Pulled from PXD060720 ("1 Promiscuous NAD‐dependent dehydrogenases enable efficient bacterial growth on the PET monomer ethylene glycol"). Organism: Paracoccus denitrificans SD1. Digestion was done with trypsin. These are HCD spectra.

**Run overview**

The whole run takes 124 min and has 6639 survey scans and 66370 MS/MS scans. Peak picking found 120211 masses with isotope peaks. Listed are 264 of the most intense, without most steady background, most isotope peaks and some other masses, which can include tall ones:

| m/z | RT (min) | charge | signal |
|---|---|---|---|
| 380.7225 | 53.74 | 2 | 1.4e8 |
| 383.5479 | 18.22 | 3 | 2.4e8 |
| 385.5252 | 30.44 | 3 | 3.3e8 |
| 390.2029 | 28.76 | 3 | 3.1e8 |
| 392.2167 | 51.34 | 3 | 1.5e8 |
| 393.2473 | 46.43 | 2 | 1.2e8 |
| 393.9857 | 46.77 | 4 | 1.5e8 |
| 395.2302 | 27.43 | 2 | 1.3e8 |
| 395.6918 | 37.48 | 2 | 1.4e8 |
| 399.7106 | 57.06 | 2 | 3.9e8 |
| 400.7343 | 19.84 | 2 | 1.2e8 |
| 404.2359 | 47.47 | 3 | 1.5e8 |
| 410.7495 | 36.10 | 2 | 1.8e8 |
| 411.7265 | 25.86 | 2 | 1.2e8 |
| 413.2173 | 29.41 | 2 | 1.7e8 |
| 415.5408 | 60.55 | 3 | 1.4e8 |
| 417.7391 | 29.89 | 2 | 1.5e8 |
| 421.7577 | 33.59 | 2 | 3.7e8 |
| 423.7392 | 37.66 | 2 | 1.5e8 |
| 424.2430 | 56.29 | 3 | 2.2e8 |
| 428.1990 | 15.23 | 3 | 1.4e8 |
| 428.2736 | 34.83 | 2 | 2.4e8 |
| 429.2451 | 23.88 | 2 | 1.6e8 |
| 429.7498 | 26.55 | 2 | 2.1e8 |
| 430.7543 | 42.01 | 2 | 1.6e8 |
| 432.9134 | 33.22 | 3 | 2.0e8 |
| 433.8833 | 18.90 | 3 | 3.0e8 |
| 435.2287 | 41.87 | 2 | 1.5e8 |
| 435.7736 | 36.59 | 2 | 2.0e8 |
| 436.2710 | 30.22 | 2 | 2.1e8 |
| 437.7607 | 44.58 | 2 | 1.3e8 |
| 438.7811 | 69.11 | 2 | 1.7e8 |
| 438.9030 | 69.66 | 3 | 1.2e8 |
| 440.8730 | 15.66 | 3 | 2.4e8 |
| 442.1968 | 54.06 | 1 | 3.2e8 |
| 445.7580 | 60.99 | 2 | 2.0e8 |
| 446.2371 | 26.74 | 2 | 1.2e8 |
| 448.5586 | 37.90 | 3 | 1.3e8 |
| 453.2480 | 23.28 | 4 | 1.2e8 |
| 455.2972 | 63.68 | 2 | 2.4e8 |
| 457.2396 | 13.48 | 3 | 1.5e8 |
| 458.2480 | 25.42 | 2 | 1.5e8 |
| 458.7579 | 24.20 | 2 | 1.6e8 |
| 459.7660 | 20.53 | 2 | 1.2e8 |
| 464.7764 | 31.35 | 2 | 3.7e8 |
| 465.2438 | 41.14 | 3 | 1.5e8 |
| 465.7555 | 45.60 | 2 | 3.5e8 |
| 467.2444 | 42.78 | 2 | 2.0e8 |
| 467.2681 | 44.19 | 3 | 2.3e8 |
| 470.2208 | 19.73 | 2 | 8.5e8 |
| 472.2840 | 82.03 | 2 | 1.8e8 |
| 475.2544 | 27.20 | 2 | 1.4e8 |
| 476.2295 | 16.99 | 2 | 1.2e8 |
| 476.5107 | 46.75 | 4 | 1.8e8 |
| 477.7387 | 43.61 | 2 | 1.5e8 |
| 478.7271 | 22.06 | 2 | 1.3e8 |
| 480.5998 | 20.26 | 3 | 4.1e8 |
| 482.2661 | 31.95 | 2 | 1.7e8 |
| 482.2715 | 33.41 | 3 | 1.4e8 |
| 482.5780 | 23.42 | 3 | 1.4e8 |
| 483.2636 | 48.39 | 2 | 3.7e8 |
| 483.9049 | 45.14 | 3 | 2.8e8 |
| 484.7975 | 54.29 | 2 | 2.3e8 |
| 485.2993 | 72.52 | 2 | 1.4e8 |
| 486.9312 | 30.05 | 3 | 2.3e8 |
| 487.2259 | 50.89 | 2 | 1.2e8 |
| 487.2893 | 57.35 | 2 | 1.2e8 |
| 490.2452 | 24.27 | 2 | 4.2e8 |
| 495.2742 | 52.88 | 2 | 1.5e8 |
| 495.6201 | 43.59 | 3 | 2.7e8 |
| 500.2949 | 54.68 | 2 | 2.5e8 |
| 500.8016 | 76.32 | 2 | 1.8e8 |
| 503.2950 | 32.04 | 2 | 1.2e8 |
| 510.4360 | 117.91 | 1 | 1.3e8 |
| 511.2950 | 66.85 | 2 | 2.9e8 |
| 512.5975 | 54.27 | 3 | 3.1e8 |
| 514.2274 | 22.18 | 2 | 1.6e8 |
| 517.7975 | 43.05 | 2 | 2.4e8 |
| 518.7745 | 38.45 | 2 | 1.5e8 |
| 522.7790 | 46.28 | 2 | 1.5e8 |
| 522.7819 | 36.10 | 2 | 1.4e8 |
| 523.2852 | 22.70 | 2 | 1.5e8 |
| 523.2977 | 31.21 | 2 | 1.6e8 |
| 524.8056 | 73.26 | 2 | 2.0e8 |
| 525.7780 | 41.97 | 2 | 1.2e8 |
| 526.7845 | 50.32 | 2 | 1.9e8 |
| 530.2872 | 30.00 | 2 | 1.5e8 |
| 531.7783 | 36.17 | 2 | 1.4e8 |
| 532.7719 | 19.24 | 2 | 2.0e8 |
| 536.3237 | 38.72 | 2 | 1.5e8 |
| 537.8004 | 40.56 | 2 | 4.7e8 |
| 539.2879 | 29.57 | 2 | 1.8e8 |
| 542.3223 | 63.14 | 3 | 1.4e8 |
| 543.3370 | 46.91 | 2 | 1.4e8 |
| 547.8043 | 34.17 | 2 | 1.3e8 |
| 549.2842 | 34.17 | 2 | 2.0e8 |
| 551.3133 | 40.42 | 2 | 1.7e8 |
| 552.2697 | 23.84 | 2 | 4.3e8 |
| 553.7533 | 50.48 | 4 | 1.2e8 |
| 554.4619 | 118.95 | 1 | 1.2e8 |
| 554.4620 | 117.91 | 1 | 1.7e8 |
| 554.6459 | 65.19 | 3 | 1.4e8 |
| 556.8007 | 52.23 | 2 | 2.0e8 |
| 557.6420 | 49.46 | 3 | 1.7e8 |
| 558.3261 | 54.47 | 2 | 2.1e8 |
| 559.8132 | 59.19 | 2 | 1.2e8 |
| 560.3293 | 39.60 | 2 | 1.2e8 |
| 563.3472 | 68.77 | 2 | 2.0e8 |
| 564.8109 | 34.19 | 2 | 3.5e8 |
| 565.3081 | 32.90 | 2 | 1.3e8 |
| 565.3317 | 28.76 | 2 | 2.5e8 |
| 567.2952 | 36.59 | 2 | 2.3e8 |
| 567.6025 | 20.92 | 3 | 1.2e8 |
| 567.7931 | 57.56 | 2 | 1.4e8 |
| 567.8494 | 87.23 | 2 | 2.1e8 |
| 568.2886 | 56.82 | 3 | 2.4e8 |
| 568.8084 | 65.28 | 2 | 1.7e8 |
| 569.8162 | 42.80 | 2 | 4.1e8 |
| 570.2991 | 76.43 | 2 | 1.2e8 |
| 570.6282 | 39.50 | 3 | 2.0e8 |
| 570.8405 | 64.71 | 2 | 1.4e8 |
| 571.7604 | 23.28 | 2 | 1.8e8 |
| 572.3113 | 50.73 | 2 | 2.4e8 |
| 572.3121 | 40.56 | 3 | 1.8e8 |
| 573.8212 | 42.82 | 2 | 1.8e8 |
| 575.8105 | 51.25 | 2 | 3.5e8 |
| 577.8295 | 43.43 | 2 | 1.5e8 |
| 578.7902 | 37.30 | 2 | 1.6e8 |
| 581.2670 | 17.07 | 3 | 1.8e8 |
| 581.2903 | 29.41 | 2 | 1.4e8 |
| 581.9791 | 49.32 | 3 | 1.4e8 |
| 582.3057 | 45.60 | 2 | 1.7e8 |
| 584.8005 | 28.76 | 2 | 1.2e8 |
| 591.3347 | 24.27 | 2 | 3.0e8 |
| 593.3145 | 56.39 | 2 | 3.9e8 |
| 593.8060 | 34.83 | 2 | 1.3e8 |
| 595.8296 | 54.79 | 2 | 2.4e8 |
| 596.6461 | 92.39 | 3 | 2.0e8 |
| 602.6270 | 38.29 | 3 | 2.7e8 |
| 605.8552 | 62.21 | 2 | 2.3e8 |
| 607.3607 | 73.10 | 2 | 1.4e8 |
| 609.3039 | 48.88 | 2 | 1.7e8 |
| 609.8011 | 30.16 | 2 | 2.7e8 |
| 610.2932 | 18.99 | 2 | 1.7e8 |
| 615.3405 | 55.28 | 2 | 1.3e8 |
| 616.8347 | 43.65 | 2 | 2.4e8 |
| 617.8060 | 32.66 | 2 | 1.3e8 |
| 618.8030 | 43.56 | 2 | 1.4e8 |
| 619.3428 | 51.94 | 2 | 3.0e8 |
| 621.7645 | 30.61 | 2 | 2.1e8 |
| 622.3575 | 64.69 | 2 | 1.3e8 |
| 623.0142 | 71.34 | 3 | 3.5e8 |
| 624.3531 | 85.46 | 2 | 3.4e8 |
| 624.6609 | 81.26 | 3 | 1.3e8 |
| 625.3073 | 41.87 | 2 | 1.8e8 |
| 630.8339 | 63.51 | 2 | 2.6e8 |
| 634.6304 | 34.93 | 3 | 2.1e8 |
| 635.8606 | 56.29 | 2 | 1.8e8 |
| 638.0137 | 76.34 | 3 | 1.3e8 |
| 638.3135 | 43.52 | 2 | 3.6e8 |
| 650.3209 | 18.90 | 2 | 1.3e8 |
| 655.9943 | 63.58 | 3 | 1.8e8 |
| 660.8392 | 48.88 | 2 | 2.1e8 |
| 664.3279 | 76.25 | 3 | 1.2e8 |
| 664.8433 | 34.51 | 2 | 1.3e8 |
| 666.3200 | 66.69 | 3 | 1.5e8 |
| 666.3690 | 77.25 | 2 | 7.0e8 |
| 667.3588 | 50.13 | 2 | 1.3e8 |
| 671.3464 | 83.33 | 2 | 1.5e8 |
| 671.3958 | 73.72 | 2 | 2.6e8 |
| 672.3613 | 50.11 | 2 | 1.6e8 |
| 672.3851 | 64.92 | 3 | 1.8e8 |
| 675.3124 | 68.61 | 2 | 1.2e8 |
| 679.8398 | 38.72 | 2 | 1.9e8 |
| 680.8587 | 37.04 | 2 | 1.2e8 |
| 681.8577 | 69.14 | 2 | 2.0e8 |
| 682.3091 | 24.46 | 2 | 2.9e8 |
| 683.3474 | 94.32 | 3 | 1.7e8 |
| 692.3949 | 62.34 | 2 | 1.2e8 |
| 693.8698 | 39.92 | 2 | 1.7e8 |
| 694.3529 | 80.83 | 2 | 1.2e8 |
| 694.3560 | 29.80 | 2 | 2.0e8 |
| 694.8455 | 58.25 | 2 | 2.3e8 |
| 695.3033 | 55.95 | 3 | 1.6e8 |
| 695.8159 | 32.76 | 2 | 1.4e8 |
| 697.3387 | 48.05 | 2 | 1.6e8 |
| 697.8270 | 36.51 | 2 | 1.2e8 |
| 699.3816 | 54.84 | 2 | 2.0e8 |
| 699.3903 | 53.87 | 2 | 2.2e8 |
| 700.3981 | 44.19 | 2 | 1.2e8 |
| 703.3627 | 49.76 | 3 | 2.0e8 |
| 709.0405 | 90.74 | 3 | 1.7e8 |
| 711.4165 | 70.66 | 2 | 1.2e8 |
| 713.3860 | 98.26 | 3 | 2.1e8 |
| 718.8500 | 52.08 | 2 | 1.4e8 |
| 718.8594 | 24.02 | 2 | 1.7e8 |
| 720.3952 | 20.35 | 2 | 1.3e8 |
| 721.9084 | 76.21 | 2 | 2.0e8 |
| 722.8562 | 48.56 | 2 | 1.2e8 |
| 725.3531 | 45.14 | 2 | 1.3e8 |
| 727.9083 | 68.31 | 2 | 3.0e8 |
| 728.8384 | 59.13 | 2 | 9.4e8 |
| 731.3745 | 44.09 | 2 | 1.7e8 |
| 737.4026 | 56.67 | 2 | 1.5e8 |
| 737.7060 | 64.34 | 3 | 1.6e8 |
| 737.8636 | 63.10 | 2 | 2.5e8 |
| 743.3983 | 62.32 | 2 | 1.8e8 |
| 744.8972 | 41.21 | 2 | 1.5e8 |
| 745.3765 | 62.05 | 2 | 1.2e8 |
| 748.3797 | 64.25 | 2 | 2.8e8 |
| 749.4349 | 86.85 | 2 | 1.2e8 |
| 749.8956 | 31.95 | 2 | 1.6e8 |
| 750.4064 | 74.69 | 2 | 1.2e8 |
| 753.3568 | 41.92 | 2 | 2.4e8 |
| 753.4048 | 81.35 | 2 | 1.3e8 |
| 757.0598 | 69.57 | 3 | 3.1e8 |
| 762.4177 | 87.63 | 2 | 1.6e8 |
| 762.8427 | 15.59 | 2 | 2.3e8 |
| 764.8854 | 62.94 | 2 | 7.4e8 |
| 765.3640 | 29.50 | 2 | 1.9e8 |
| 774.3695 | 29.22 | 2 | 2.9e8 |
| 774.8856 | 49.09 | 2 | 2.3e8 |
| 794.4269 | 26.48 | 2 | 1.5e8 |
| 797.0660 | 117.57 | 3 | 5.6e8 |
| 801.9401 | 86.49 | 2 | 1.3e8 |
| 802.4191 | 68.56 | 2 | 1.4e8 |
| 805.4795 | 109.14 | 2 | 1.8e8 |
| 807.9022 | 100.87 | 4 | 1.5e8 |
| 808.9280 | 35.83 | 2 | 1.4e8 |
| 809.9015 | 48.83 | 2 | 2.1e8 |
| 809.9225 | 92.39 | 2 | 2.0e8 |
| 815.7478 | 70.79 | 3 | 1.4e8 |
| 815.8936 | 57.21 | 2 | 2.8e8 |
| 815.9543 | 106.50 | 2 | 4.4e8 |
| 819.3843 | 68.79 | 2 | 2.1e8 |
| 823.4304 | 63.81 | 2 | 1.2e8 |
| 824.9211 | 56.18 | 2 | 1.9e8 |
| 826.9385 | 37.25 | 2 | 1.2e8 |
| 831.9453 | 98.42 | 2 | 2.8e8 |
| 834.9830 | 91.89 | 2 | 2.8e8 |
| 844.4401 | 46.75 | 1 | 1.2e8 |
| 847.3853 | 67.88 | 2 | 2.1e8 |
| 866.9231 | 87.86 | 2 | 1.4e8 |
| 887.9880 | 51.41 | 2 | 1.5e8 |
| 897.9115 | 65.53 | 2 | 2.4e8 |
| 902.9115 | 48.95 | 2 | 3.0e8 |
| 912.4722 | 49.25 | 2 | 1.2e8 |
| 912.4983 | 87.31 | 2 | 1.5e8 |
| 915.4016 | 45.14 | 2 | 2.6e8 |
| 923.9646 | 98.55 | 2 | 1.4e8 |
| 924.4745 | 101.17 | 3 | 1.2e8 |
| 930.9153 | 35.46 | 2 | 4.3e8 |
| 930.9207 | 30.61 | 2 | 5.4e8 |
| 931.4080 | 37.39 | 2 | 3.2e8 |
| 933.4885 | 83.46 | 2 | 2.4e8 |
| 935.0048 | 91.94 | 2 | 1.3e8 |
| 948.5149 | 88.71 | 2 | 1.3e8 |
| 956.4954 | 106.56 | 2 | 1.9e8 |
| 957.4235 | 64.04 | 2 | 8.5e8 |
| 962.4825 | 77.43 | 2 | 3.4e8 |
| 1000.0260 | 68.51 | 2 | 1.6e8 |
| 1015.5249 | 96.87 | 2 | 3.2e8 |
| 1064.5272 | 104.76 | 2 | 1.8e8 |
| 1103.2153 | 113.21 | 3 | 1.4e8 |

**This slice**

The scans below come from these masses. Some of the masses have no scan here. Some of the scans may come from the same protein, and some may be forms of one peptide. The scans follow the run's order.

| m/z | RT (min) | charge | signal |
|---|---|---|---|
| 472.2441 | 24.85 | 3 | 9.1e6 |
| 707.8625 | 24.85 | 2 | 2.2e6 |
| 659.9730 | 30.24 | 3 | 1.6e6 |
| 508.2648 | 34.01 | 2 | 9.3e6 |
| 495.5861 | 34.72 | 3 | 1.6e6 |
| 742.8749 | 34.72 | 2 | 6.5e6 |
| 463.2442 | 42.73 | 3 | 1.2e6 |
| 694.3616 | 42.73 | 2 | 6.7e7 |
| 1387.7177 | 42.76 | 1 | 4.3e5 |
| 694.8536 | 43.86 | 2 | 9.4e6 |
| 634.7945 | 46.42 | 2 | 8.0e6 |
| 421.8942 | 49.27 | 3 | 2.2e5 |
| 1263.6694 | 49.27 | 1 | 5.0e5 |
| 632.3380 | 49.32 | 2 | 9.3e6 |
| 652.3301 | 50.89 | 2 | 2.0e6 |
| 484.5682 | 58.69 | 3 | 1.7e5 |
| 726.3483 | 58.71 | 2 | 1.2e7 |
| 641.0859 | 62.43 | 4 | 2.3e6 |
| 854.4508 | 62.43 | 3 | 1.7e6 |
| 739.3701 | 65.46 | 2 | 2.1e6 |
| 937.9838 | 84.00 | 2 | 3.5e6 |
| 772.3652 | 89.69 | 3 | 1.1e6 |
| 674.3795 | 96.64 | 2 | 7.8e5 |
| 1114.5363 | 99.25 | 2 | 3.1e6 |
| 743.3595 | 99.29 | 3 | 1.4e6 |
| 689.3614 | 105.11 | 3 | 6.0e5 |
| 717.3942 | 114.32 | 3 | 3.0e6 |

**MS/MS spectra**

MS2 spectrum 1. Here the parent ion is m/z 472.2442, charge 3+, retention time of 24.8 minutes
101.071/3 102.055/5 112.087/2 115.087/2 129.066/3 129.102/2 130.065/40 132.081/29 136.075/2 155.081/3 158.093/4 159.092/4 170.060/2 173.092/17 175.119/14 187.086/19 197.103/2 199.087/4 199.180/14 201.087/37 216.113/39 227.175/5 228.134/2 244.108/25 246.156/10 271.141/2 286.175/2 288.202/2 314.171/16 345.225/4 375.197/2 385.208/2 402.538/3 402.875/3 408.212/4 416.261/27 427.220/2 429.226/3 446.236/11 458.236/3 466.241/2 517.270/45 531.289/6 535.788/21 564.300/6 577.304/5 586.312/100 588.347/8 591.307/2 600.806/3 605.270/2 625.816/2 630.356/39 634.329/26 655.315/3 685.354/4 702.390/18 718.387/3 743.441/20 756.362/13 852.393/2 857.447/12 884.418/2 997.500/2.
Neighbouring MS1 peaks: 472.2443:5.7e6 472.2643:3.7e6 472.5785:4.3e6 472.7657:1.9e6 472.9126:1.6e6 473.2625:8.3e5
Top hit: GWTGRPTQDAGIR
Chance of being right: 99%
Source protein: DNA gyrase subunit B (gyrB, A1AZ36)
Identified fragments:
586.312 → y11^2
216.113 → a2
416.261 → y4
244.108 → b2
535.788 → y10^2
175.119 → y1
857.447 → y8
531.289 → y5
577.304 → y11-18^2
345.225 → y3
159.092 → Imm-W
158.093 → y1-17
101.071 → Imm-Q
429.226 → y8^2
112.087 → Imm-R-17
288.202 → y2
466.241 → parent-18^3

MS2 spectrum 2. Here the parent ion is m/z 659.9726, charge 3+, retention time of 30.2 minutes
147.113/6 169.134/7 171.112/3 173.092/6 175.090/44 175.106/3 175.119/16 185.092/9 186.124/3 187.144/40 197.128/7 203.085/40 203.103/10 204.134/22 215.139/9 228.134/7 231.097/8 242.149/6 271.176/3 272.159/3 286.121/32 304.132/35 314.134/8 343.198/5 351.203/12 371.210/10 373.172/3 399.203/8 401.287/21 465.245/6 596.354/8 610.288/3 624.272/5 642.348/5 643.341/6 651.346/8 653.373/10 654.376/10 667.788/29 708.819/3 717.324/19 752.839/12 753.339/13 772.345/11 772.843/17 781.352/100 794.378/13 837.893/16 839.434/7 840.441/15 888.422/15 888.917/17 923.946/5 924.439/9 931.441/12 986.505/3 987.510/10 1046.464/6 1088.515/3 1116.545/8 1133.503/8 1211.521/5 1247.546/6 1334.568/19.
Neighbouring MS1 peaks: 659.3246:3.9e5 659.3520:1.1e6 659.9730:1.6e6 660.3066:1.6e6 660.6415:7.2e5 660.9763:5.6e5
Top hit: none found

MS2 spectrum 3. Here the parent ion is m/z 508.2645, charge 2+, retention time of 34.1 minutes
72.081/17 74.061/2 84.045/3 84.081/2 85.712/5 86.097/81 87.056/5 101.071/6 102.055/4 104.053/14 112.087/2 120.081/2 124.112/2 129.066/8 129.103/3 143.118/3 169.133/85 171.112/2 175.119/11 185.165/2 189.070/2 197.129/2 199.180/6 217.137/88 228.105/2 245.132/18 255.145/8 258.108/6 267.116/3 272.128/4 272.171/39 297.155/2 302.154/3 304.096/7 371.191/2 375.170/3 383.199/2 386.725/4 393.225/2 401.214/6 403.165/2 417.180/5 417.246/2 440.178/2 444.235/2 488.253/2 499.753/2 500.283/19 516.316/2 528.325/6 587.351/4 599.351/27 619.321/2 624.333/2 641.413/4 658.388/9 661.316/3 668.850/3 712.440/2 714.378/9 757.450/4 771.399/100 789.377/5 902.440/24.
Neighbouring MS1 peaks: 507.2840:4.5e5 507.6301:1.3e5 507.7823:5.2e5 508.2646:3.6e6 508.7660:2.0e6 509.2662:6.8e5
Top hit: LMGDVVEPR
Chance of being right: 99%
Source protein: DNA gyrase subunit B (gyrB, A1AZ36)
Identified fragments:
771.399 → y7
217.137 → a2
86.097 → Imm-L/I
272.171 → y2
599.351 → y5
902.440 → y8
500.283 → y4
245.132 → b2
72.081 → Imm-V
104.053 → Imm-M
175.119 → y1
714.378 → y6
255.145 → y2-17
304.096 → internal MGD
401.214 → y3
417.180 → b4
102.055 → Imm-E
302.154 → b3
84.045 → Imm-E-18
499.753 → parent-17^2
403.165 → internal MGDV
112.087 → Imm-R-17
189.070 → internal MG
371.191 → internal GDVV

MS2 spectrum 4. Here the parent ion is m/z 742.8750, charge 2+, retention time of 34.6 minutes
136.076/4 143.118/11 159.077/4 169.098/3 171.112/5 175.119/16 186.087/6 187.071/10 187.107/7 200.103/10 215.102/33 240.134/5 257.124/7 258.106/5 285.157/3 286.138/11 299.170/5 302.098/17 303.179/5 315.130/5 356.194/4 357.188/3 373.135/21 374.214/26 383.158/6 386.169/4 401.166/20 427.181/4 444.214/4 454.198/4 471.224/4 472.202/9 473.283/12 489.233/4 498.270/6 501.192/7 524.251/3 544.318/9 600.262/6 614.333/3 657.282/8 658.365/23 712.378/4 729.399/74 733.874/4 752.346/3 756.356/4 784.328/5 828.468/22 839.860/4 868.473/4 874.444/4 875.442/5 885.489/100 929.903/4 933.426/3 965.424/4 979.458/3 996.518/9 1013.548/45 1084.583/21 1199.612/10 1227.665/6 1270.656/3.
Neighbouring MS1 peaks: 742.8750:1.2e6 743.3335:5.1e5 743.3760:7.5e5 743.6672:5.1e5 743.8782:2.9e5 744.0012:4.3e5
Top hit: VDADAQGVANAVAQR
Chance of being right: 99%
Source protein: DNA gyrase subunit B (gyrB, A1AZ36)
Identified fragments:
885.489 → y9
729.399 → y7
1013.548 → y10
215.102 → b2
374.214 → y3
658.365 → y6
828.468 → y8
1084.583 → y11
373.135 → internal DADA
401.166 → b4
302.098 → internal DAD
175.119 → y1
473.283 → y4
143.118 → internal VA-28
286.138 → b3
1199.612 → y12
187.071 → internal DA
200.103 → internal AQ
544.318 → y5
996.518 → y10-17
472.202 → b5
657.282 → b7
257.124 → internal AQG
187.107 → a2
186.087 → internal QG
383.158 → b4-18
600.262 → b6
258.106 → internal ADA
315.130 → internal DAQ
171.112 → internal VA
303.179 → y2
299.170 → internal VAQ
386.169 → internal ADAQ
356.194 → internal AQGV
454.198 → b5-18
712.378 → y7-17
159.077 → internal DA-28
733.874 → parent-18^2
756.356 → b8
357.188 → y3-17
285.157 → internal QGV
1270.656 → y13

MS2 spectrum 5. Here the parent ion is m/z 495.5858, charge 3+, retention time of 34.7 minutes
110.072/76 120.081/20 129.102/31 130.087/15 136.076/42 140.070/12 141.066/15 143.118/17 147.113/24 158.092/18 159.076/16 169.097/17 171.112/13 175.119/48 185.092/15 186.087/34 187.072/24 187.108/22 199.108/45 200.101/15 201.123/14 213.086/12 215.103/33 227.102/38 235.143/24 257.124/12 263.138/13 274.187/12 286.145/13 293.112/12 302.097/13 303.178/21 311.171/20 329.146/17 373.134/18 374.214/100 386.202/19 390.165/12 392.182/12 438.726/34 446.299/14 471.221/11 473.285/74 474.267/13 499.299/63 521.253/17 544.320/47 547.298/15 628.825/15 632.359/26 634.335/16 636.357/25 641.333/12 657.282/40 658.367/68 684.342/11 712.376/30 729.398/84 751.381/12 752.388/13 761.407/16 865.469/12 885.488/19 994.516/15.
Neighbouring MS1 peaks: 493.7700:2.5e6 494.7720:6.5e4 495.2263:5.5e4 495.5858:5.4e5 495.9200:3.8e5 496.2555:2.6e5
The same neutral mass as scan 4, at another charge and at about the same time. Shared peaks include that scan's y1, y2, y3, y4, y5, y6, y7 and y9.
Top hit: VDADAQGVANAVAQR
Chance of being right: 99%
Source protein: DNA gyrase subunit B (gyrB, A1AZ36)
Identified fragments:
374.214 → y3
729.398 → y7
473.285 → y4
658.367 → y6
175.119 → y1
544.320 → y5
657.282 → b7
215.103 → b2
712.376 → y7-17
187.108 → a2
303.178 → y2
885.488 → y9
158.092 → y1-17
373.134 → internal DADA
302.097 → internal DAD
257.124 → internal AQG
641.333 → y6-17
684.342 → y14-18^2

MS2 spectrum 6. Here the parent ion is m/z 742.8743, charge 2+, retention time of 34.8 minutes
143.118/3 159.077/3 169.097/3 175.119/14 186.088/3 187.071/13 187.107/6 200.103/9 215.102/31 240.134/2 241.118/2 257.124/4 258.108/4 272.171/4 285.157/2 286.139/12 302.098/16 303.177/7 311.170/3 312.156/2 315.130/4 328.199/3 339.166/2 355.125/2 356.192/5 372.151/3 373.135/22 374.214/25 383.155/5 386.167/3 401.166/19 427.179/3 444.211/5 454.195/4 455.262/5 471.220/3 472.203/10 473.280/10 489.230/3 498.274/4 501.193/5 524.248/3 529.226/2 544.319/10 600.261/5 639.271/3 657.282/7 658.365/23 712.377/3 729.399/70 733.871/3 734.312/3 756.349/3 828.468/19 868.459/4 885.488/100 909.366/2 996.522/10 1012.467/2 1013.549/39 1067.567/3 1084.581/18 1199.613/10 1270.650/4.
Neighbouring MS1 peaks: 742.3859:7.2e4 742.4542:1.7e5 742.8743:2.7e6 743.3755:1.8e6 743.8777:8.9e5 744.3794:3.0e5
Same precursor as scan 4 and at about the same time. Shared peaks include scan 4's y6, y7, y8, y9, y10, y11, y12 and y13.
Top hit: VDADAQGVANAVAQR
Chance of being right: 99%
Source protein: DNA gyrase subunit B (gyrB, A1AZ36)
Identified fragments:
885.488 → y9
729.399 → y7
1013.549 → y10
215.102 → b2
374.214 → y3
658.365 → y6
373.135 → internal DADA
401.166 → b4
828.468 → y8
1084.581 → y11
302.098 → internal DAD
175.119 → y1
187.071 → internal DA
286.139 → b3
544.319 → y5
472.203 → b5
473.280 → y4
996.522 → y10-17
1199.613 → y12
200.103 → internal AQ
303.177 → y2
657.282 → b7
187.107 → a2
356.192 → internal AQGV
444.211 → a5
600.261 → b6
383.155 → b4-18
257.124 → internal AQG
258.108 → internal ADA
1270.650 → y13
454.195 → b5-18
315.130 → internal DAQ
868.459 → y9-17
159.077 → internal DA-28
712.377 → y7-17
386.167 → internal ADAQ
372.151 → internal DAQG
639.271 → b7-18
756.349 → b8
186.088 → internal QG
733.871 → parent-18^2
1012.467 → b11
285.157 → internal QGV

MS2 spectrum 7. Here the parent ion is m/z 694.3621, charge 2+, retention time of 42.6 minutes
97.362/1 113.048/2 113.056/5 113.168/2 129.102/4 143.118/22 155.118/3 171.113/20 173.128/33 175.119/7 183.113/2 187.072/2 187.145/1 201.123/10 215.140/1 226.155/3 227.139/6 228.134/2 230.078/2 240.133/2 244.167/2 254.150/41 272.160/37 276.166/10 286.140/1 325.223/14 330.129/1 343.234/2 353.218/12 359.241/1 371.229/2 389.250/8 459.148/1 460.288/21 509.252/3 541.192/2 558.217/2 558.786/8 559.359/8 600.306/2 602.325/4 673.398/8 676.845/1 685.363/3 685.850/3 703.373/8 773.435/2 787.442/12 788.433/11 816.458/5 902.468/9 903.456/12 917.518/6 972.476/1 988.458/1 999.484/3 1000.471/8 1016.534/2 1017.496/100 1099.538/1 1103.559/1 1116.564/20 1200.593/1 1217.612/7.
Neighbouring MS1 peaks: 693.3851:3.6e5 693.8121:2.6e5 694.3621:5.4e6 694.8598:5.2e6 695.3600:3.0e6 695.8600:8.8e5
Top hit: LGNGETLTGADLAR
Chance of being right: 99%
Source protein: DNA gyrase subunit B (gyrB, A1AZ36)
Identified fragments:
143.118 → a2
171.113 → b2
703.373 → y7
1217.612 → y12
175.119 → y1
816.458 → y8
602.325 → y6
685.850 → parent-17^2
600.306 → y12-18^2
359.241 → y3
1200.593 → y12-17

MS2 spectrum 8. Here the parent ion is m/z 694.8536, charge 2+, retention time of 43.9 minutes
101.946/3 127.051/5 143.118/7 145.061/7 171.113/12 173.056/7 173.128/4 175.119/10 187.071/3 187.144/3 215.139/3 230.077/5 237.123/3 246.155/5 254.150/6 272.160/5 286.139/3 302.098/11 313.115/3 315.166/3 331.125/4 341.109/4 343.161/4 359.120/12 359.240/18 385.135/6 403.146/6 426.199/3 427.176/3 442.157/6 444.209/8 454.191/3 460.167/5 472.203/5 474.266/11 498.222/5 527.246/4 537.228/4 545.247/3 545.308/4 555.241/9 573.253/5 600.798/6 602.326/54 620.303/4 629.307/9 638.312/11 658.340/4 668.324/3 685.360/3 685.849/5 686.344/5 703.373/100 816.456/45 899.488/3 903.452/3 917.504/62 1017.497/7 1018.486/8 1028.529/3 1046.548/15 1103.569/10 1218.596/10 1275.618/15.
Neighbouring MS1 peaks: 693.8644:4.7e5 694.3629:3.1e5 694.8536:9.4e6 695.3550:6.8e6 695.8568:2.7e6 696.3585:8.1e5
Against scan 7, the neutral mass is about 0.98 Da heavier. The peaks in common include that scan's b2, y1, y3, y6, y7 and y8. Shifted by that mass: scan 7's y12 to 1218.596.
Top hit: LGN[+0.9840]GETLTGADLAR
Chance of being right: 99%
Source protein: DNA gyrase subunit B (gyrB, A1AZ36)
Identified fragments:
703.373 → y7
917.504 → y9
602.326 → y6
816.456 → y8
359.240 → y3
1046.548 → y10
1275.618 → y13
171.113 → b2
359.120 → internal GN[+0.9840]GE
302.098 → internal N[+0.9840]GE
638.312 → y13^2
474.266 → y4
175.119 → y1
1103.569 → y11
1218.596 → y12
555.241 → b6-18
629.307 → y13-18^2
444.209 → a5
143.118 → a2
145.061 → internal GN[+0.9840]-28
173.056 → internal GN[+0.9840]
403.146 → internal N[+0.9840]GET
254.150 → internal LTG-18
600.798 → y12-18^2
686.344 → parent-18^2 iso1
230.077 → internal GN[+0.9840]G
272.160 → internal LTG
685.849 → parent-18^2
472.203 → b5
573.253 → b6
246.155 → y2
343.161 → b4
545.308 → y5
454.191 → b5-18
315.166 → a4
187.071 → internal GE
286.139 → b3
685.360 → y7-18
899.488 → y9-18
187.144 → internal TL-28
668.324 → b7-18
215.139 → internal TL
1028.529 → y10-18

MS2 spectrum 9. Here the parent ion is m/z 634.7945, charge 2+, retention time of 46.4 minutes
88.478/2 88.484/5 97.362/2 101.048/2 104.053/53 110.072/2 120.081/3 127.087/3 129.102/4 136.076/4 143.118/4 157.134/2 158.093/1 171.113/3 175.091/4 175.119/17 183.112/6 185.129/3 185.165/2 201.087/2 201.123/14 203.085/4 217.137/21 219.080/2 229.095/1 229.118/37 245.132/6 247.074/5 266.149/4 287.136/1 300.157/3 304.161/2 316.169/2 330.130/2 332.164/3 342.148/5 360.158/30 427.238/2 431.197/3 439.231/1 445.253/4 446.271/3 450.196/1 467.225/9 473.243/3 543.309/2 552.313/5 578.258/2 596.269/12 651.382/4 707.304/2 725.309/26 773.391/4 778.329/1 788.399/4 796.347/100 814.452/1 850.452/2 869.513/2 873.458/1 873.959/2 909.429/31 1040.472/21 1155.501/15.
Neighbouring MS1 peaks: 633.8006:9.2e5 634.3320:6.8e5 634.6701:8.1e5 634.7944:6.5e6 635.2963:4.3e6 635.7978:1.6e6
Top hit: LDMIAEEYER
Chance of being right: 99%
Source protein: DNA gyrase subunit B (gyrB, A1AZ36)
Identified fragments:
796.347 → y6
104.053 → Imm-M
229.118 → b2
909.429 → y7
360.158 → b3
725.309 → y5
217.137 → internal MI-28
1040.472 → y8
175.119 → y1
1155.501 → y9
201.123 → a2
596.269 → y4
467.225 → y3
245.132 → internal MI
247.074 → internal DM
342.148 → b3-18
136.076 → Imm-Y
431.197 → internal DMIA
332.164 → a3
185.129 → internal IA
473.243 → b4
157.134 → internal IA-28
330.130 → internal AEE
304.161 → y2
707.304 → y5-18
201.087 → internal AE
219.080 → internal DM-28
578.258 → y9^2
316.169 → internal MIA
287.136 → y2-17
450.196 → y3-17
158.093 → y1-17

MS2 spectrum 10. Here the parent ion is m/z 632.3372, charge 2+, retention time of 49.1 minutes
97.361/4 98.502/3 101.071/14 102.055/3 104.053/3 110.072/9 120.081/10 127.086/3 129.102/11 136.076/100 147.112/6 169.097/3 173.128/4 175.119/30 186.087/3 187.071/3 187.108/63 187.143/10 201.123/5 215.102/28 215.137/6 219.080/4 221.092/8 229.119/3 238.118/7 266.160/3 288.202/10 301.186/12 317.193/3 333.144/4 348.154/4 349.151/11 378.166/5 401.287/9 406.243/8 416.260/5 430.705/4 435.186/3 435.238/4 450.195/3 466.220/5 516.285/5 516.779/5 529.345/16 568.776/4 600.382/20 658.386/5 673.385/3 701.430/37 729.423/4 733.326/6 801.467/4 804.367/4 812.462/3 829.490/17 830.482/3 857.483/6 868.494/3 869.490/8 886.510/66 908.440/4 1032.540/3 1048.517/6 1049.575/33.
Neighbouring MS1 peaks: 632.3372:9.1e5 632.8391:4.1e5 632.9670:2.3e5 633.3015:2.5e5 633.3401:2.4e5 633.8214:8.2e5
Top hit: DVYGQTAQLIR
Chance of being right: 99%
Source protein: DNA gyrase subunit B (gyrB, A1AZ36)
Identified fragments:
136.076 → Imm-Y
886.510 → y8
187.108 → a2
701.430 → y6
1049.575 → y9
175.119 → y1
215.102 → b2
600.382 → y5
829.490 → y7
529.345 → y4
101.071 → Imm-Q
349.151 → internal YGQ
288.202 → y2
401.287 → y3
221.092 → internal YG
406.243 → y7-18^2
869.490 → y8-17
516.285 → y9-18^2
378.166 → b3
516.779 → y9-17^2
868.494 → y8-18
812.462 → y7-17
1032.540 → y9-17
435.186 → b4
186.087 → internal GQ
450.195 → internal YGQT

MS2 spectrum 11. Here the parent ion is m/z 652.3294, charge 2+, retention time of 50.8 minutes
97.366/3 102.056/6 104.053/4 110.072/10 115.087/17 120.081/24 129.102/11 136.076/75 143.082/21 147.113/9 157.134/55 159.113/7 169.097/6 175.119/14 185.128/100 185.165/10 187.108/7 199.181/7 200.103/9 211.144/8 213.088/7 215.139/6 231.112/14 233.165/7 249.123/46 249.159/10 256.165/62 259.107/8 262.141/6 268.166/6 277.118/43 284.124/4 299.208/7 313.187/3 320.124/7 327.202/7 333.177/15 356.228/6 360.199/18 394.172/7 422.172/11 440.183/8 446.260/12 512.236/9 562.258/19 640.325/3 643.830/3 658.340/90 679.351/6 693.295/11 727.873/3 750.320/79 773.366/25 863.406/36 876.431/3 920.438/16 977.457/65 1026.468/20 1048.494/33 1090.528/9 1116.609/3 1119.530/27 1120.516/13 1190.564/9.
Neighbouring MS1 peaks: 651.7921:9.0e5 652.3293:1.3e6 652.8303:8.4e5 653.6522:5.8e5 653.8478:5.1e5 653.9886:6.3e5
Top hit: LAAAGFDPDLADK
Chance of being right: 99%
Source protein: 2-hydroxychromene-2-carboxylate isomerase (Pden_3822, A1B8P4)
Identified fragments:
185.128 → b2
658.340 → y6
977.457 → y9
256.165 → b3
157.134 → a2
1048.494 → y10
1119.530 → y11
773.366 → y7
120.081 → Imm-F
143.082 → internal AA
115.087 → internal AA-28
920.438 → y8
333.177 → y3
446.260 → y4
129.102 → y1-18
147.113 → y1
1190.564 → y12
200.103 → internal AAG
512.236 → internal PDLAD
320.124 → internal GFD
299.208 → a4
213.088 → internal DP
327.202 → b4
262.141 → y2
640.325 → y6-18
Likely co-fragmented peptide: EFYLGMSDQGR (2+, m/z 651.79): y1 175.119, b2 277.118, y3 360.199, b3 440.183, y5 562.258, y6 693.295, y7 750.320, y8 863.406, y9 1026.468

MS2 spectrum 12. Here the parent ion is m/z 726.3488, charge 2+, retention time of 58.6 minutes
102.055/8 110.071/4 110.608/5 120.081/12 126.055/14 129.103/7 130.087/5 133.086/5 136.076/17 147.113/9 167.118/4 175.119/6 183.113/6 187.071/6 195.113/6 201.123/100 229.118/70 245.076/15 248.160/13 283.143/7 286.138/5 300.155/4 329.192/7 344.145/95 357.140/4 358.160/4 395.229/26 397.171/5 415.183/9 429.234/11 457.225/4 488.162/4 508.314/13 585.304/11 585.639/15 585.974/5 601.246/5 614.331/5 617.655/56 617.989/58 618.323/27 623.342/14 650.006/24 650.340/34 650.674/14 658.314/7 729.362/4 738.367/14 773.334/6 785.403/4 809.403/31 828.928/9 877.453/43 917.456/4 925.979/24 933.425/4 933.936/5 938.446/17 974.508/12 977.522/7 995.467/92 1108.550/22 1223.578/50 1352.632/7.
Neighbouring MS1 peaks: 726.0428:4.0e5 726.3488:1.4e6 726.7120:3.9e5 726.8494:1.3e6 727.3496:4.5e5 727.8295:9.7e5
Top hit: VEDLGEADDIFTK
Chance of being right: 99%
Source protein: DNA gyrase subunit B (gyrB, A1AZ36)
Identified fragments:
201.123 → a2
344.145 → b3
995.467 → y9
229.118 → b2
1223.578 → y11
809.403 → y7
395.229 → y3
1108.550 → y10
938.446 → y8
245.076 → internal ED
623.342 → y5
738.367 → y6
248.160 → y2
508.314 → y4
120.081 → Imm-F
429.234 → a4
147.113 → y1
415.183 → internal EDLG
102.055 → Imm-E
129.103 → y1-18
1352.632 → y12
187.071 → internal GE
130.087 → y1-17
286.138 → internal DLG
457.225 → b4
300.155 → internal LGE
358.160 → internal EDL

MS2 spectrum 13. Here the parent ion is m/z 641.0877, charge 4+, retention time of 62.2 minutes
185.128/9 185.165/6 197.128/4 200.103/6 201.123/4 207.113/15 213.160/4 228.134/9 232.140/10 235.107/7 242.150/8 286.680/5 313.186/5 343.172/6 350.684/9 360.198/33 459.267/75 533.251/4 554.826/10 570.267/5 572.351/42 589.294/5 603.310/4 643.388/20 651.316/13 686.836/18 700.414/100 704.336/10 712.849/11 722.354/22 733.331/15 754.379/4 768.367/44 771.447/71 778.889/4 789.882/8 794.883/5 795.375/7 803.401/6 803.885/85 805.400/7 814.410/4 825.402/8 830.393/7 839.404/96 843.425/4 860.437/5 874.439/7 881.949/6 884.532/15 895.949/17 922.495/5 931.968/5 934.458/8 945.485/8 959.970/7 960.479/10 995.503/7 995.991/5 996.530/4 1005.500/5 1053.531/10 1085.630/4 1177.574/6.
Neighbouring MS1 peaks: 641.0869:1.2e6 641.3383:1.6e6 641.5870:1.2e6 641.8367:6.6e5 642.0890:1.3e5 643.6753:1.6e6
Top hit: AYPTHYPPHITEQAAIAGALVQGR
Chance of being right: 99%
Source protein: DNA gyrase subunit B (gyrB, A1AZ36)
Identified fragments:
700.414 → y7
839.404 → b15^2
803.885 → b14^2
459.267 → y4
771.447 → y8
768.367 → b13^2
572.351 → y5
360.198 → y3
643.388 → y6
895.949 → b16^2
884.532 → y9
207.113 → a2
733.331 → b6
704.336 → b12^2
960.479 → b18^2 iso1
232.140 → y2
228.134 → internal VQ
185.128 → internal AI
242.150 → internal IAG
995.503 → b19^2
959.970 → b18^2
235.107 → b2
795.375 → b14-17^2
200.103 → internal QA
343.172 → y3-17
185.165 → internal LV-28
1177.574 → b10
794.883 → b14-18^2
313.186 → internal AIAG
286.680 → y5^2
570.267 → b5
589.294 → b10^2
996.530 → y19^2
213.160 → internal LV

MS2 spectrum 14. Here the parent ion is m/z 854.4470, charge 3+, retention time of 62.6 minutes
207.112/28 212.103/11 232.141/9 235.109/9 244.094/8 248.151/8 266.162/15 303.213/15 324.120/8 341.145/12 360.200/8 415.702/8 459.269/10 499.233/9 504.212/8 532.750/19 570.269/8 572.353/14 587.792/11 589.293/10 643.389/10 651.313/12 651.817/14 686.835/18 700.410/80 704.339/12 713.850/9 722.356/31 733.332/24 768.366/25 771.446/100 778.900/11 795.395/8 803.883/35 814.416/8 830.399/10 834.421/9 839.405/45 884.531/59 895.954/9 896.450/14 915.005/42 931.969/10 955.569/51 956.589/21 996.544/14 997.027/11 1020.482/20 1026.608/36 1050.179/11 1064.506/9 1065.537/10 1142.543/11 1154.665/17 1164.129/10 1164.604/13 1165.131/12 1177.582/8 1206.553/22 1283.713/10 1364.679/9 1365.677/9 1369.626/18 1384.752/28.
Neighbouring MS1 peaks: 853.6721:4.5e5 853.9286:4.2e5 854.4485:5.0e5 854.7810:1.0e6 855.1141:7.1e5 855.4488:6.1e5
The same neutral mass as scan 13, in a different charge state and at about the same time. Shared peaks include scan 13's y3, y4, y5, y6, y7, y8, y9 and y19^2.
Top hit: AYPTHYPPHITEQAAIAGALVQGR
Chance of being right: 99%
Source protein: DNA gyrase subunit B (gyrB, A1AZ36)
Identified fragments:
771.446 → y8
700.410 → y7
884.531 → y9
955.569 → y10
839.405 → b15^2
915.005 → y18^2
1026.608 → y11
803.883 → b14^2
207.112 → a2
1384.752 → y14
768.366 → b13^2
733.332 → b6
532.750 → b9^2
1154.665 → y12
896.450 → b16^2 iso1
996.544 → y19^2
572.353 → y5
704.339 → b12^2
1283.713 → y13
459.269 → y4
1164.129 → y22^2
589.293 → b10^2
643.389 → y6
1064.506 → b9
232.141 → y2
895.954 → b16^2
499.233 → internal YPTH
235.109 → b2
1177.582 → b10
570.269 → b5
415.702 → b7^2
360.200 → y3

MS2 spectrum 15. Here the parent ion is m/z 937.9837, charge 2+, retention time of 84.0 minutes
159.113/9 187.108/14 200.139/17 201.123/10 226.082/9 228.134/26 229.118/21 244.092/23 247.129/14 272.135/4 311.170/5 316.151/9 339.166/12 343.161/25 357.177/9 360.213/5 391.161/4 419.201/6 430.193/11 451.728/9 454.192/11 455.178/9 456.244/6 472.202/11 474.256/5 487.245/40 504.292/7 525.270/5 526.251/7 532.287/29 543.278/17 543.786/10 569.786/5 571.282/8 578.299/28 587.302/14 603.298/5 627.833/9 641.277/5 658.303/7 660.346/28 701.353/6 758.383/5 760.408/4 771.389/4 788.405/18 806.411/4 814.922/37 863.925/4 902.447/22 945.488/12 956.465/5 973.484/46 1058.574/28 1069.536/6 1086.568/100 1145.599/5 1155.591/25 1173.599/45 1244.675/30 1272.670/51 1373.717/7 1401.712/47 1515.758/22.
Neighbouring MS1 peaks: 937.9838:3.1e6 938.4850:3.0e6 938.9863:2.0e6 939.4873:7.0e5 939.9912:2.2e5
Top hit: RDFIQQNALSVENLDI
Chance of being right: 99%
Source protein: DNA gyrase subunit B (gyrB, A1AZ36)
Identified fragments:
1086.568 → b9
1272.670 → b11
1401.712 → b12
973.484 → b8
1173.599 → b10
487.245 → b8^2
814.922 → b14^2
1244.675 → a11
532.287 → b4
660.346 → b5
1058.574 → a9
578.299 → b10-18^2
228.134 → internal NL
343.161 → internal VEN
1155.591 → b10-18
244.092 → internal EN
1515.758 → b13
902.447 → b7
229.118 → y2-18
788.405 → b6
200.139 → internal NL-28
247.129 → y2
187.108 → internal SV
587.302 → b10^2
945.488 → a8
339.166 → internal ENL-18
430.193 → internal SVEN
472.202 → internal ENLD
201.123 → internal LS
543.786 → b9^2
159.113 → internal SV-28
627.833 → b11-18^2
316.151 → internal SVE
357.177 → internal ENL
226.082 → internal EN-18
1373.717 → a12
504.292 → a4
419.201 → b3
701.353 → b12^2
1069.536 → b9-17
456.244 → y4-18
1145.599 → a10
360.213 → y3
603.298 → y5
956.465 → b8-17
474.256 → y4
758.383 → b13^2
272.135 → b2
760.408 → a6
806.411 → b14-17^2
863.925 → b15-17^2

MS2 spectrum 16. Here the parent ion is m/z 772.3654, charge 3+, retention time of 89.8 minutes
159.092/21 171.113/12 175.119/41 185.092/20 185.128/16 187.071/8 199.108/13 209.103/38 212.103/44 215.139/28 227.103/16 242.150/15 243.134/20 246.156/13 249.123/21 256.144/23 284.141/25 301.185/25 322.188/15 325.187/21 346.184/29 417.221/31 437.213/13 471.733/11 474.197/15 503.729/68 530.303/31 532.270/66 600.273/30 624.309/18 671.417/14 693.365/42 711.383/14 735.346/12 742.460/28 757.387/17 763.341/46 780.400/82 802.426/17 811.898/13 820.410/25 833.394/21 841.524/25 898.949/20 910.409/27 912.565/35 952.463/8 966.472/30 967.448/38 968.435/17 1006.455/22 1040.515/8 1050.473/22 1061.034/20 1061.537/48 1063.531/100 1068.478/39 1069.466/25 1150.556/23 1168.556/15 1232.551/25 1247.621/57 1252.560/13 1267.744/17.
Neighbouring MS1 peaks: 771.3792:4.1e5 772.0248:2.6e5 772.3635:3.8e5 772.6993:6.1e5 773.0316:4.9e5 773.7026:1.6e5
Top hit: AHIDYYFGTPSPWSYLAGNR
Chance of being right: 99%
Source protein: 2-hydroxychromene-2-carboxylate isomerase (Pden_3822, A1B8P4)
Identified fragments:
1063.531 → y9
780.400 → y7
532.270 → y9^2
1247.621 → y11
763.341 → b6
693.365 → y6
175.119 → y1
1068.478 → b9
209.103 → b2
530.303 → y5
417.221 → y4
966.472 → y8
600.273 → b5
346.184 → y3
910.409 → b7
284.141 → internal PW
1150.556 → y10
256.144 → internal PW-28
1050.473 → b9-18
159.092 → Imm-W
185.092 → internal PS
624.309 → y11^2
185.128 → internal LA
322.188 → b3
242.150 → internal LAG
437.213 → b4
1252.560 → b11
199.108 → internal TP
171.113 → internal TP-28
735.346 → a6

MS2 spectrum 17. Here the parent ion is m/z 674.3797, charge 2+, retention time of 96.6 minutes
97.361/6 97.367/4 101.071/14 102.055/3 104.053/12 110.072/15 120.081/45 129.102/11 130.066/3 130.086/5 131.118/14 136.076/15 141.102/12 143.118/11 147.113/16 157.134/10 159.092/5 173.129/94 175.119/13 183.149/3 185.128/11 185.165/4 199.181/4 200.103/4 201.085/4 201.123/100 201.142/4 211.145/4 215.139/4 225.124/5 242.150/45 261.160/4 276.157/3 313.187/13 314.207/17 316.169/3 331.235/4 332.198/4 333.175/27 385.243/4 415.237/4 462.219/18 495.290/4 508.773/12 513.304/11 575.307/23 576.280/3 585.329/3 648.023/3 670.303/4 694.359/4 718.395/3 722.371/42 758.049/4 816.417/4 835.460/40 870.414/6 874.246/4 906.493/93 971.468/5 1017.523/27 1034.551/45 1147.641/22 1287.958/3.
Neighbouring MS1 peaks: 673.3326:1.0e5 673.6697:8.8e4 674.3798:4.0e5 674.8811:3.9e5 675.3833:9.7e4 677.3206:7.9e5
Top hit: SLLQAIFLEGEK
Chance of being right: 99%
Source protein: DNA gyrase subunit B (gyrB, A1AZ36)
Identified fragments:
201.123 → b2
173.129 → a2
906.493 → y8
120.081 → Imm-F
1034.551 → y9
242.150 → internal LQ
722.371 → y6
835.460 → y7
1017.523 → y9-17
333.175 → y3
575.307 → y5
1147.641 → y10
462.219 → y4
314.207 → b3
147.113 → y1
101.071 → Imm-Q
313.187 → internal LQA
508.773 → y9-18^2
129.102 → y1-18
185.128 → internal AI
513.304 → b5
157.134 → internal AI-28
130.086 → y1-17
200.103 → internal QA
261.160 → internal IF
495.290 → b5-18
332.198 → internal AIF
102.055 → Imm-E
276.157 → y2

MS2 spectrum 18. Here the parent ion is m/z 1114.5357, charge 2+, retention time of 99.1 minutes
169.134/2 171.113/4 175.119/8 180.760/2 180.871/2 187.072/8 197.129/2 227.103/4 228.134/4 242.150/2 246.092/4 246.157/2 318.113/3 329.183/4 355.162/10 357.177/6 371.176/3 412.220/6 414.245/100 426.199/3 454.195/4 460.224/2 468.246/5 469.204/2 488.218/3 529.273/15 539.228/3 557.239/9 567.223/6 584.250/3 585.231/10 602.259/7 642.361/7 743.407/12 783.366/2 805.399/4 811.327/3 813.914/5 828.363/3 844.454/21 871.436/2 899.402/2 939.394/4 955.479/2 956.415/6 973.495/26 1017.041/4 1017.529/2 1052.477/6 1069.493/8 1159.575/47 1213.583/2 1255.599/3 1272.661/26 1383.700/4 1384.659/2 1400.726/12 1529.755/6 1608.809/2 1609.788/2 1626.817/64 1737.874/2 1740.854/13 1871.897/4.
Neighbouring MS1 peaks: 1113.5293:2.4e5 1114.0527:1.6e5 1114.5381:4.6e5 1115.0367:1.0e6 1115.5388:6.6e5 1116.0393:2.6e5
Top hit: GLGEMNPEQLWETTLDPAAR
Chance of being right: 99%
Source protein: DNA gyrase subunit B (gyrB, A1AZ36)
Identified fragments:
414.245 → y4
1626.817 → y14
1159.575 → y10
973.495 → y9
1272.661 → y11
844.454 → y8
529.273 → y5
1740.854 → y15
743.407 → y7
1400.726 → y12
585.231 → b6-17
355.162 → internal PEQ
187.072 → internal GE
1069.493 → b10
175.119 → y1
602.259 → b6
642.361 → y6
956.415 → b9
357.177 → b4
1052.477 → b10-17
1529.755 → y13
813.914 → y14^2
468.246 → internal PEQL
227.103 → internal PE
171.113 → b2
1871.897 → y16
246.092 → internal MN
329.183 → a4
805.399 → y14-17^2
1383.700 → y12-17
228.134 → b3
939.394 → b9-17
828.363 → b8
318.113 → internal GEM
584.250 → b6-18
488.218 → b5
811.327 → b8-17
246.157 → y2
783.366 → internal PEQLWE
1609.788 → y14-17
1608.809 → y14-18
469.204 → internal NPEQ
460.224 → a5
242.150 → internal QL
955.479 → y9-18

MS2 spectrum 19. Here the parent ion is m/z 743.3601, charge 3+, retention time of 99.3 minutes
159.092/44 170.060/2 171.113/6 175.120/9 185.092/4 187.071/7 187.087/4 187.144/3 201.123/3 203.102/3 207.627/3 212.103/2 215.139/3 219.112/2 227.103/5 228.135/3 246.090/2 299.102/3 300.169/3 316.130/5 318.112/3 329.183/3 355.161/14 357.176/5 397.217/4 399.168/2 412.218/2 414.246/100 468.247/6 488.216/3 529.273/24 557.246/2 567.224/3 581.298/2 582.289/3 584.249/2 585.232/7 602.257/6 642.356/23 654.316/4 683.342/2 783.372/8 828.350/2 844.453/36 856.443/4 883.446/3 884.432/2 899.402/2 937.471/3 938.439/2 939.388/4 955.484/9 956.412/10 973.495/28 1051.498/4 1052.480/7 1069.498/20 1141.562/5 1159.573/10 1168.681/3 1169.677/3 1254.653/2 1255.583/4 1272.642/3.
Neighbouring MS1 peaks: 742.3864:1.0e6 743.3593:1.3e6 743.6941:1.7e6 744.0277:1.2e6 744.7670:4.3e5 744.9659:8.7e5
Same neutral mass as scan 18, in a different charge state and at about the same time. Recurring here: that scan's b10, y1, y4, y5, y6, y8, y9 and y10.
Top hit: GLGEMNPEQLWETTLDPAAR
Chance of being right: 99%
Source protein: DNA gyrase subunit B (gyrB, A1AZ36)
Identified fragments:
414.246 → y4
159.092 → Imm-W
844.453 → y8
973.495 → y9
529.273 → y5
642.356 → y6
1069.498 → b10
355.161 → internal PEQ
1159.573 → y10
956.412 → b9
955.484 → y9-18
175.120 → y1
187.071 → internal GE
585.232 → b6-17
1052.480 → b10-17
468.247 → internal PEQL
171.113 → b2
602.257 → b6
357.176 → b4
227.103 → internal PE
316.130 → internal WE
1141.562 → y10-18
1255.583 → b11
397.217 → y4-17
185.092 → internal TT-18
939.388 → b9-17
300.169 → y3-17
203.102 → internal TT
488.216 → b5
228.135 → b3
187.144 → internal TL-28
318.112 → internal GEM
329.183 → a4
215.139 → internal TL
207.627 → y4^2
246.090 → internal MN
1254.653 → y11-18
212.103 → internal NP
828.350 → b8
584.249 → b6-18

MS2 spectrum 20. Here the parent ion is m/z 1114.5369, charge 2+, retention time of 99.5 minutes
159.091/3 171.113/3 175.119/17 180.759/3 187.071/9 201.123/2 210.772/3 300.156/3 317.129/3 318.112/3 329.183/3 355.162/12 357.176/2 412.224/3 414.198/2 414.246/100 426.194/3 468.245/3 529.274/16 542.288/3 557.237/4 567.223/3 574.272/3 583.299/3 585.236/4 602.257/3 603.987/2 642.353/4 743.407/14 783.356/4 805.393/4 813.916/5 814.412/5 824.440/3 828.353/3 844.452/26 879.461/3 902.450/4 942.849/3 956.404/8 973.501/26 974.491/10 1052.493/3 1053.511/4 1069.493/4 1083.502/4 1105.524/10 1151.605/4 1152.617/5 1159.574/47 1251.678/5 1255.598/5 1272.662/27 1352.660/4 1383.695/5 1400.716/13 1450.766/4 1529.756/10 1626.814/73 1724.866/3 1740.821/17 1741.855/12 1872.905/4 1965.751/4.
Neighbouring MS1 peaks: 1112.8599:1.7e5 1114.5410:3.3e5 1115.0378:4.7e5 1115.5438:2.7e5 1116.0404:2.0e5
The same neutral mass as scan 19, at another charge and at about the same time. Shared peaks include that scan's b11, y1, y4, y5, y6, y8, y9 and y10.
Top hit: GLGEMNPEQLWETTLDPAAR
Chance of being right: 98%
Source protein: DNA gyrase subunit B (gyrB, A1AZ36)
Identified fragments:
414.246 → y4
1626.814 → y14
1159.574 → y10
1272.662 → y11
973.501 → y9
844.452 → y8
175.119 → y1
1740.821 → y15
529.274 → y5
743.407 → y7
1400.716 → y12
355.162 → internal PEQ
1105.524 → parent-18^2
1529.756 → y13
187.071 → internal GE
956.404 → b9
1383.695 → y12-17
814.412 → y14^2 iso1
1255.598 → b11
813.916 → y14^2
585.236 → b6-17
805.393 → y14-17^2
642.353 → y6
1069.493 → b10
318.112 → internal GEM
300.156 → internal LGE
828.353 → b8
468.245 → internal PEQL
159.091 → Imm-W
602.257 → b6
329.183 → a4
171.113 → b2
357.176 → b4

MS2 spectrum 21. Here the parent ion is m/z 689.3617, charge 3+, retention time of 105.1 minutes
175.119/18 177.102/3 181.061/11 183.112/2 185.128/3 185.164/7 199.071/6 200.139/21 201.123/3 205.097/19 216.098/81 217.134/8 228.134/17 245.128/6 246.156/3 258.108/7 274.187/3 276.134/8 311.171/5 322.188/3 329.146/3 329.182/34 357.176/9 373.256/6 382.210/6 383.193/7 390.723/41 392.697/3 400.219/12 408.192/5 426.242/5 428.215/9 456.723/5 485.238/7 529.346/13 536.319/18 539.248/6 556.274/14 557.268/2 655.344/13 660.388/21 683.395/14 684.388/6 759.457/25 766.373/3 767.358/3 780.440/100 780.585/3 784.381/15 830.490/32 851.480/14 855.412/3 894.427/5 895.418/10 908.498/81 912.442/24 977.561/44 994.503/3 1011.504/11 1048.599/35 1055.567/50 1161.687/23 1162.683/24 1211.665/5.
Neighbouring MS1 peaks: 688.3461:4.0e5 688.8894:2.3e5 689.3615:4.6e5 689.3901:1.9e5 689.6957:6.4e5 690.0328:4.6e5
Top hit: NLEQAVEAGVFGAPFYVVR
Chance of being right: 99%
Source protein: 2-hydroxychromene-2-carboxylate isomerase (Pden_3822, A1B8P4)
Identified fragments:
780.440 → y6
908.498 → y8
1055.567 → y9
390.723 → y6^2
329.182 → a3
912.442 → b9
200.139 → a2
205.097 → internal FG
175.119 → y1
536.319 → y4
228.134 → b2
784.381 → b7
851.480 → y7
556.274 → b5
683.395 → y5
655.344 → b6
1011.504 → b10
895.418 → b9-17
428.215 → internal EQAV
357.176 → b3
276.134 → internal FGA
217.134 → internal PF-28
258.108 → internal EQ
485.238 → b4
539.248 → b5-17
245.128 → internal PF
382.210 → y6-17^2
373.256 → y3
1211.665 → y11
894.427 → b9-18
426.242 → y7^2
408.192 → internal PFY
855.412 → b8
177.102 → internal FG-28
767.358 → b7-17
766.373 → b7-18
329.146 → internal EQA
274.187 → y2
Likely co-fragmented peptide: SQLAFAVMGLLAR (2+, m/z 688.89): b2 216.098, y2 246.156, b4 400.219, y5 529.346, y6 660.388, y7 759.457, y8 830.490, y9 977.561, y10 1048.599, y11 1161.687

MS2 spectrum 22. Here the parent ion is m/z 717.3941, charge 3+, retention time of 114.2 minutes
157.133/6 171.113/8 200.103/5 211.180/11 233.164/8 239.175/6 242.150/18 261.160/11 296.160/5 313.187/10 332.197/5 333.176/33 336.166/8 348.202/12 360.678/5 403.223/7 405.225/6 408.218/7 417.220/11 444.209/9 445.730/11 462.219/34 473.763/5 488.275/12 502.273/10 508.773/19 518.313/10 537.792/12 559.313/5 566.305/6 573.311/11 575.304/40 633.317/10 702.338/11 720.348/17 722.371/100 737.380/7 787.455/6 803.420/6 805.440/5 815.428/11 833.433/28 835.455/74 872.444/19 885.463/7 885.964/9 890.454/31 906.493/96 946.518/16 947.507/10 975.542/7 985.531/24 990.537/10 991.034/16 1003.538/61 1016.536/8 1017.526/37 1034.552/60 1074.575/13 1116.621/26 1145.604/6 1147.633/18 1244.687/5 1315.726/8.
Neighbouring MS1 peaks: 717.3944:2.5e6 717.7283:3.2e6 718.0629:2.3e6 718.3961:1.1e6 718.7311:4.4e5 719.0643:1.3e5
Relative to scan 17, this peptide measures about 802.42 Da heavier. The peaks in common include scan 17's y3, y4, y5, y6, y7, y8, y9 and y10. Shifted by that mass: scan 17's b2 to 1003.538 (b10 here), b3 to 1116.621 (b11 here), b5 to 1315.726 (b13 here).
Top hit: GIPIHGPMSLLQAIFLEGEK
Chance of being right: 99%
Source protein: DNA gyrase subunit B (gyrB, A1AZ36)
Identified fragments:
722.371 → y6
906.493 → y8
835.455 → y7
1003.538 → b10
1034.552 → y9
575.304 → y5
1017.526 → y9-17
462.219 → y4
333.176 → y3
890.454 → b9
1116.621 → b11
985.531 → b10-18
508.773 → y9-18^2
872.444 → b9-18
1147.633 → y10
242.150 → internal LQ
991.034 → y18^2 iso1
348.202 → internal PIH
445.730 → b9^2
261.160 → internal IF
502.273 → b10^2
633.317 → internal PIHGPM
313.187 → internal LQA
990.537 → y18^2
518.313 → b5
885.964 → y16^2 iso1
444.209 → y4-18
233.164 → internal IF-28
1016.536 → y9-18
171.113 → b2
1315.726 → b13
885.463 → y16^2
975.542 → a10
803.420 → b8
405.225 → internal PIHG
200.103 → internal QA
332.197 → internal AIF
1244.687 → b12

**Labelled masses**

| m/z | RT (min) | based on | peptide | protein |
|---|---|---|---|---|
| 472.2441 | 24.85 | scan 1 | GWTGRPTQDAGIR | gyrB |
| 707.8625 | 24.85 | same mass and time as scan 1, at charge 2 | GWTGRPTQDAGIR | gyrB |
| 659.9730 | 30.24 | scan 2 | not assigned | - |
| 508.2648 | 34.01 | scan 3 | LMGDVVEPR | gyrB |
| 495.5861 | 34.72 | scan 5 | VDADAQGVANAVAQR | gyrB |
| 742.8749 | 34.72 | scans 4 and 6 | VDADAQGVANAVAQR | gyrB |
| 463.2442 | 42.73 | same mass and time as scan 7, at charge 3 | LGNGETLTGADLAR | gyrB |
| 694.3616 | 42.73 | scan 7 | LGNGETLTGADLAR | gyrB |
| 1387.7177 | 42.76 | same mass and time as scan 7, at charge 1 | LGNGETLTGADLAR | gyrB |
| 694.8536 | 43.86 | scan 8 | LGN[+0.9840]GETLTGADLAR | gyrB |
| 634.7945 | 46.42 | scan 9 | LDMIAEEYER | gyrB |
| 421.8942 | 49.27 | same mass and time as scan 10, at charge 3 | DVYGQTAQLIR | gyrB |
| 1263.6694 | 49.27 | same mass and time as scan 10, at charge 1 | DVYGQTAQLIR | gyrB |
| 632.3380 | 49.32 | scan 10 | DVYGQTAQLIR | gyrB |
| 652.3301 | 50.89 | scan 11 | LAAAGFDPDLADK | 2-hydroxychromene-2-carboxylate isomerase (A1B8P4) |
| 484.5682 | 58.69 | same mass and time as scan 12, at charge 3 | VEDLGEADDIFTK | gyrB |
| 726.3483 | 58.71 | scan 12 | VEDLGEADDIFTK | gyrB |
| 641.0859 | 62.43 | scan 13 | AYPTHYPPHITEQAAIAGALVQGR | gyrB |
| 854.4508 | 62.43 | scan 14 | AYPTHYPPHITEQAAIAGALVQGR | gyrB |
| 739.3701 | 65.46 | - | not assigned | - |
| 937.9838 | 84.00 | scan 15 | RDFIQQNALSVENLDI | gyrB |
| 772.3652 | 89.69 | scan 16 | AHIDYYFGTPSPWSYLAGNR | 2-hydroxychromene-2-carboxylate isomerase (A1B8P4) |
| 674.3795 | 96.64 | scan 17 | SLLQAIFLEGEK | gyrB |
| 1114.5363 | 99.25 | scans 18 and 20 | GLGEMNPEQLWETTLDPAAR | gyrB |
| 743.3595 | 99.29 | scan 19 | GLGEMNPEQLWETTLDPAAR | gyrB |
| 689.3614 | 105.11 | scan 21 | NLEQAVEAGVFGAPFYVVR | 2-hydroxychromene-2-carboxylate isomerase (A1B8P4) |
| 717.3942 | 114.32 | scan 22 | GIPIHGPMSLLQAIFLEGEK | gyrB |

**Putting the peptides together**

- Scans 1, 3, 4, 5, 6, 7, 8, 9, 10, 12, 13, 14, 15, 17, 18, 19, 20 and 22: 12 peptides of DNA gyrase subunit B (gyrB, A1AZ36). These scans cover residues 583-596, 610-671, 707-717, 721-740, 749-768 and 775-812 of its 812 residues.
- Scans 11, 16 and 21: 3 peptides of 2-hydroxychromene-2-carboxylate isomerase (Pden_3822, A1B8P4). These scans cover residues 2-21, 135-147 and 159-177 of its 199 residues.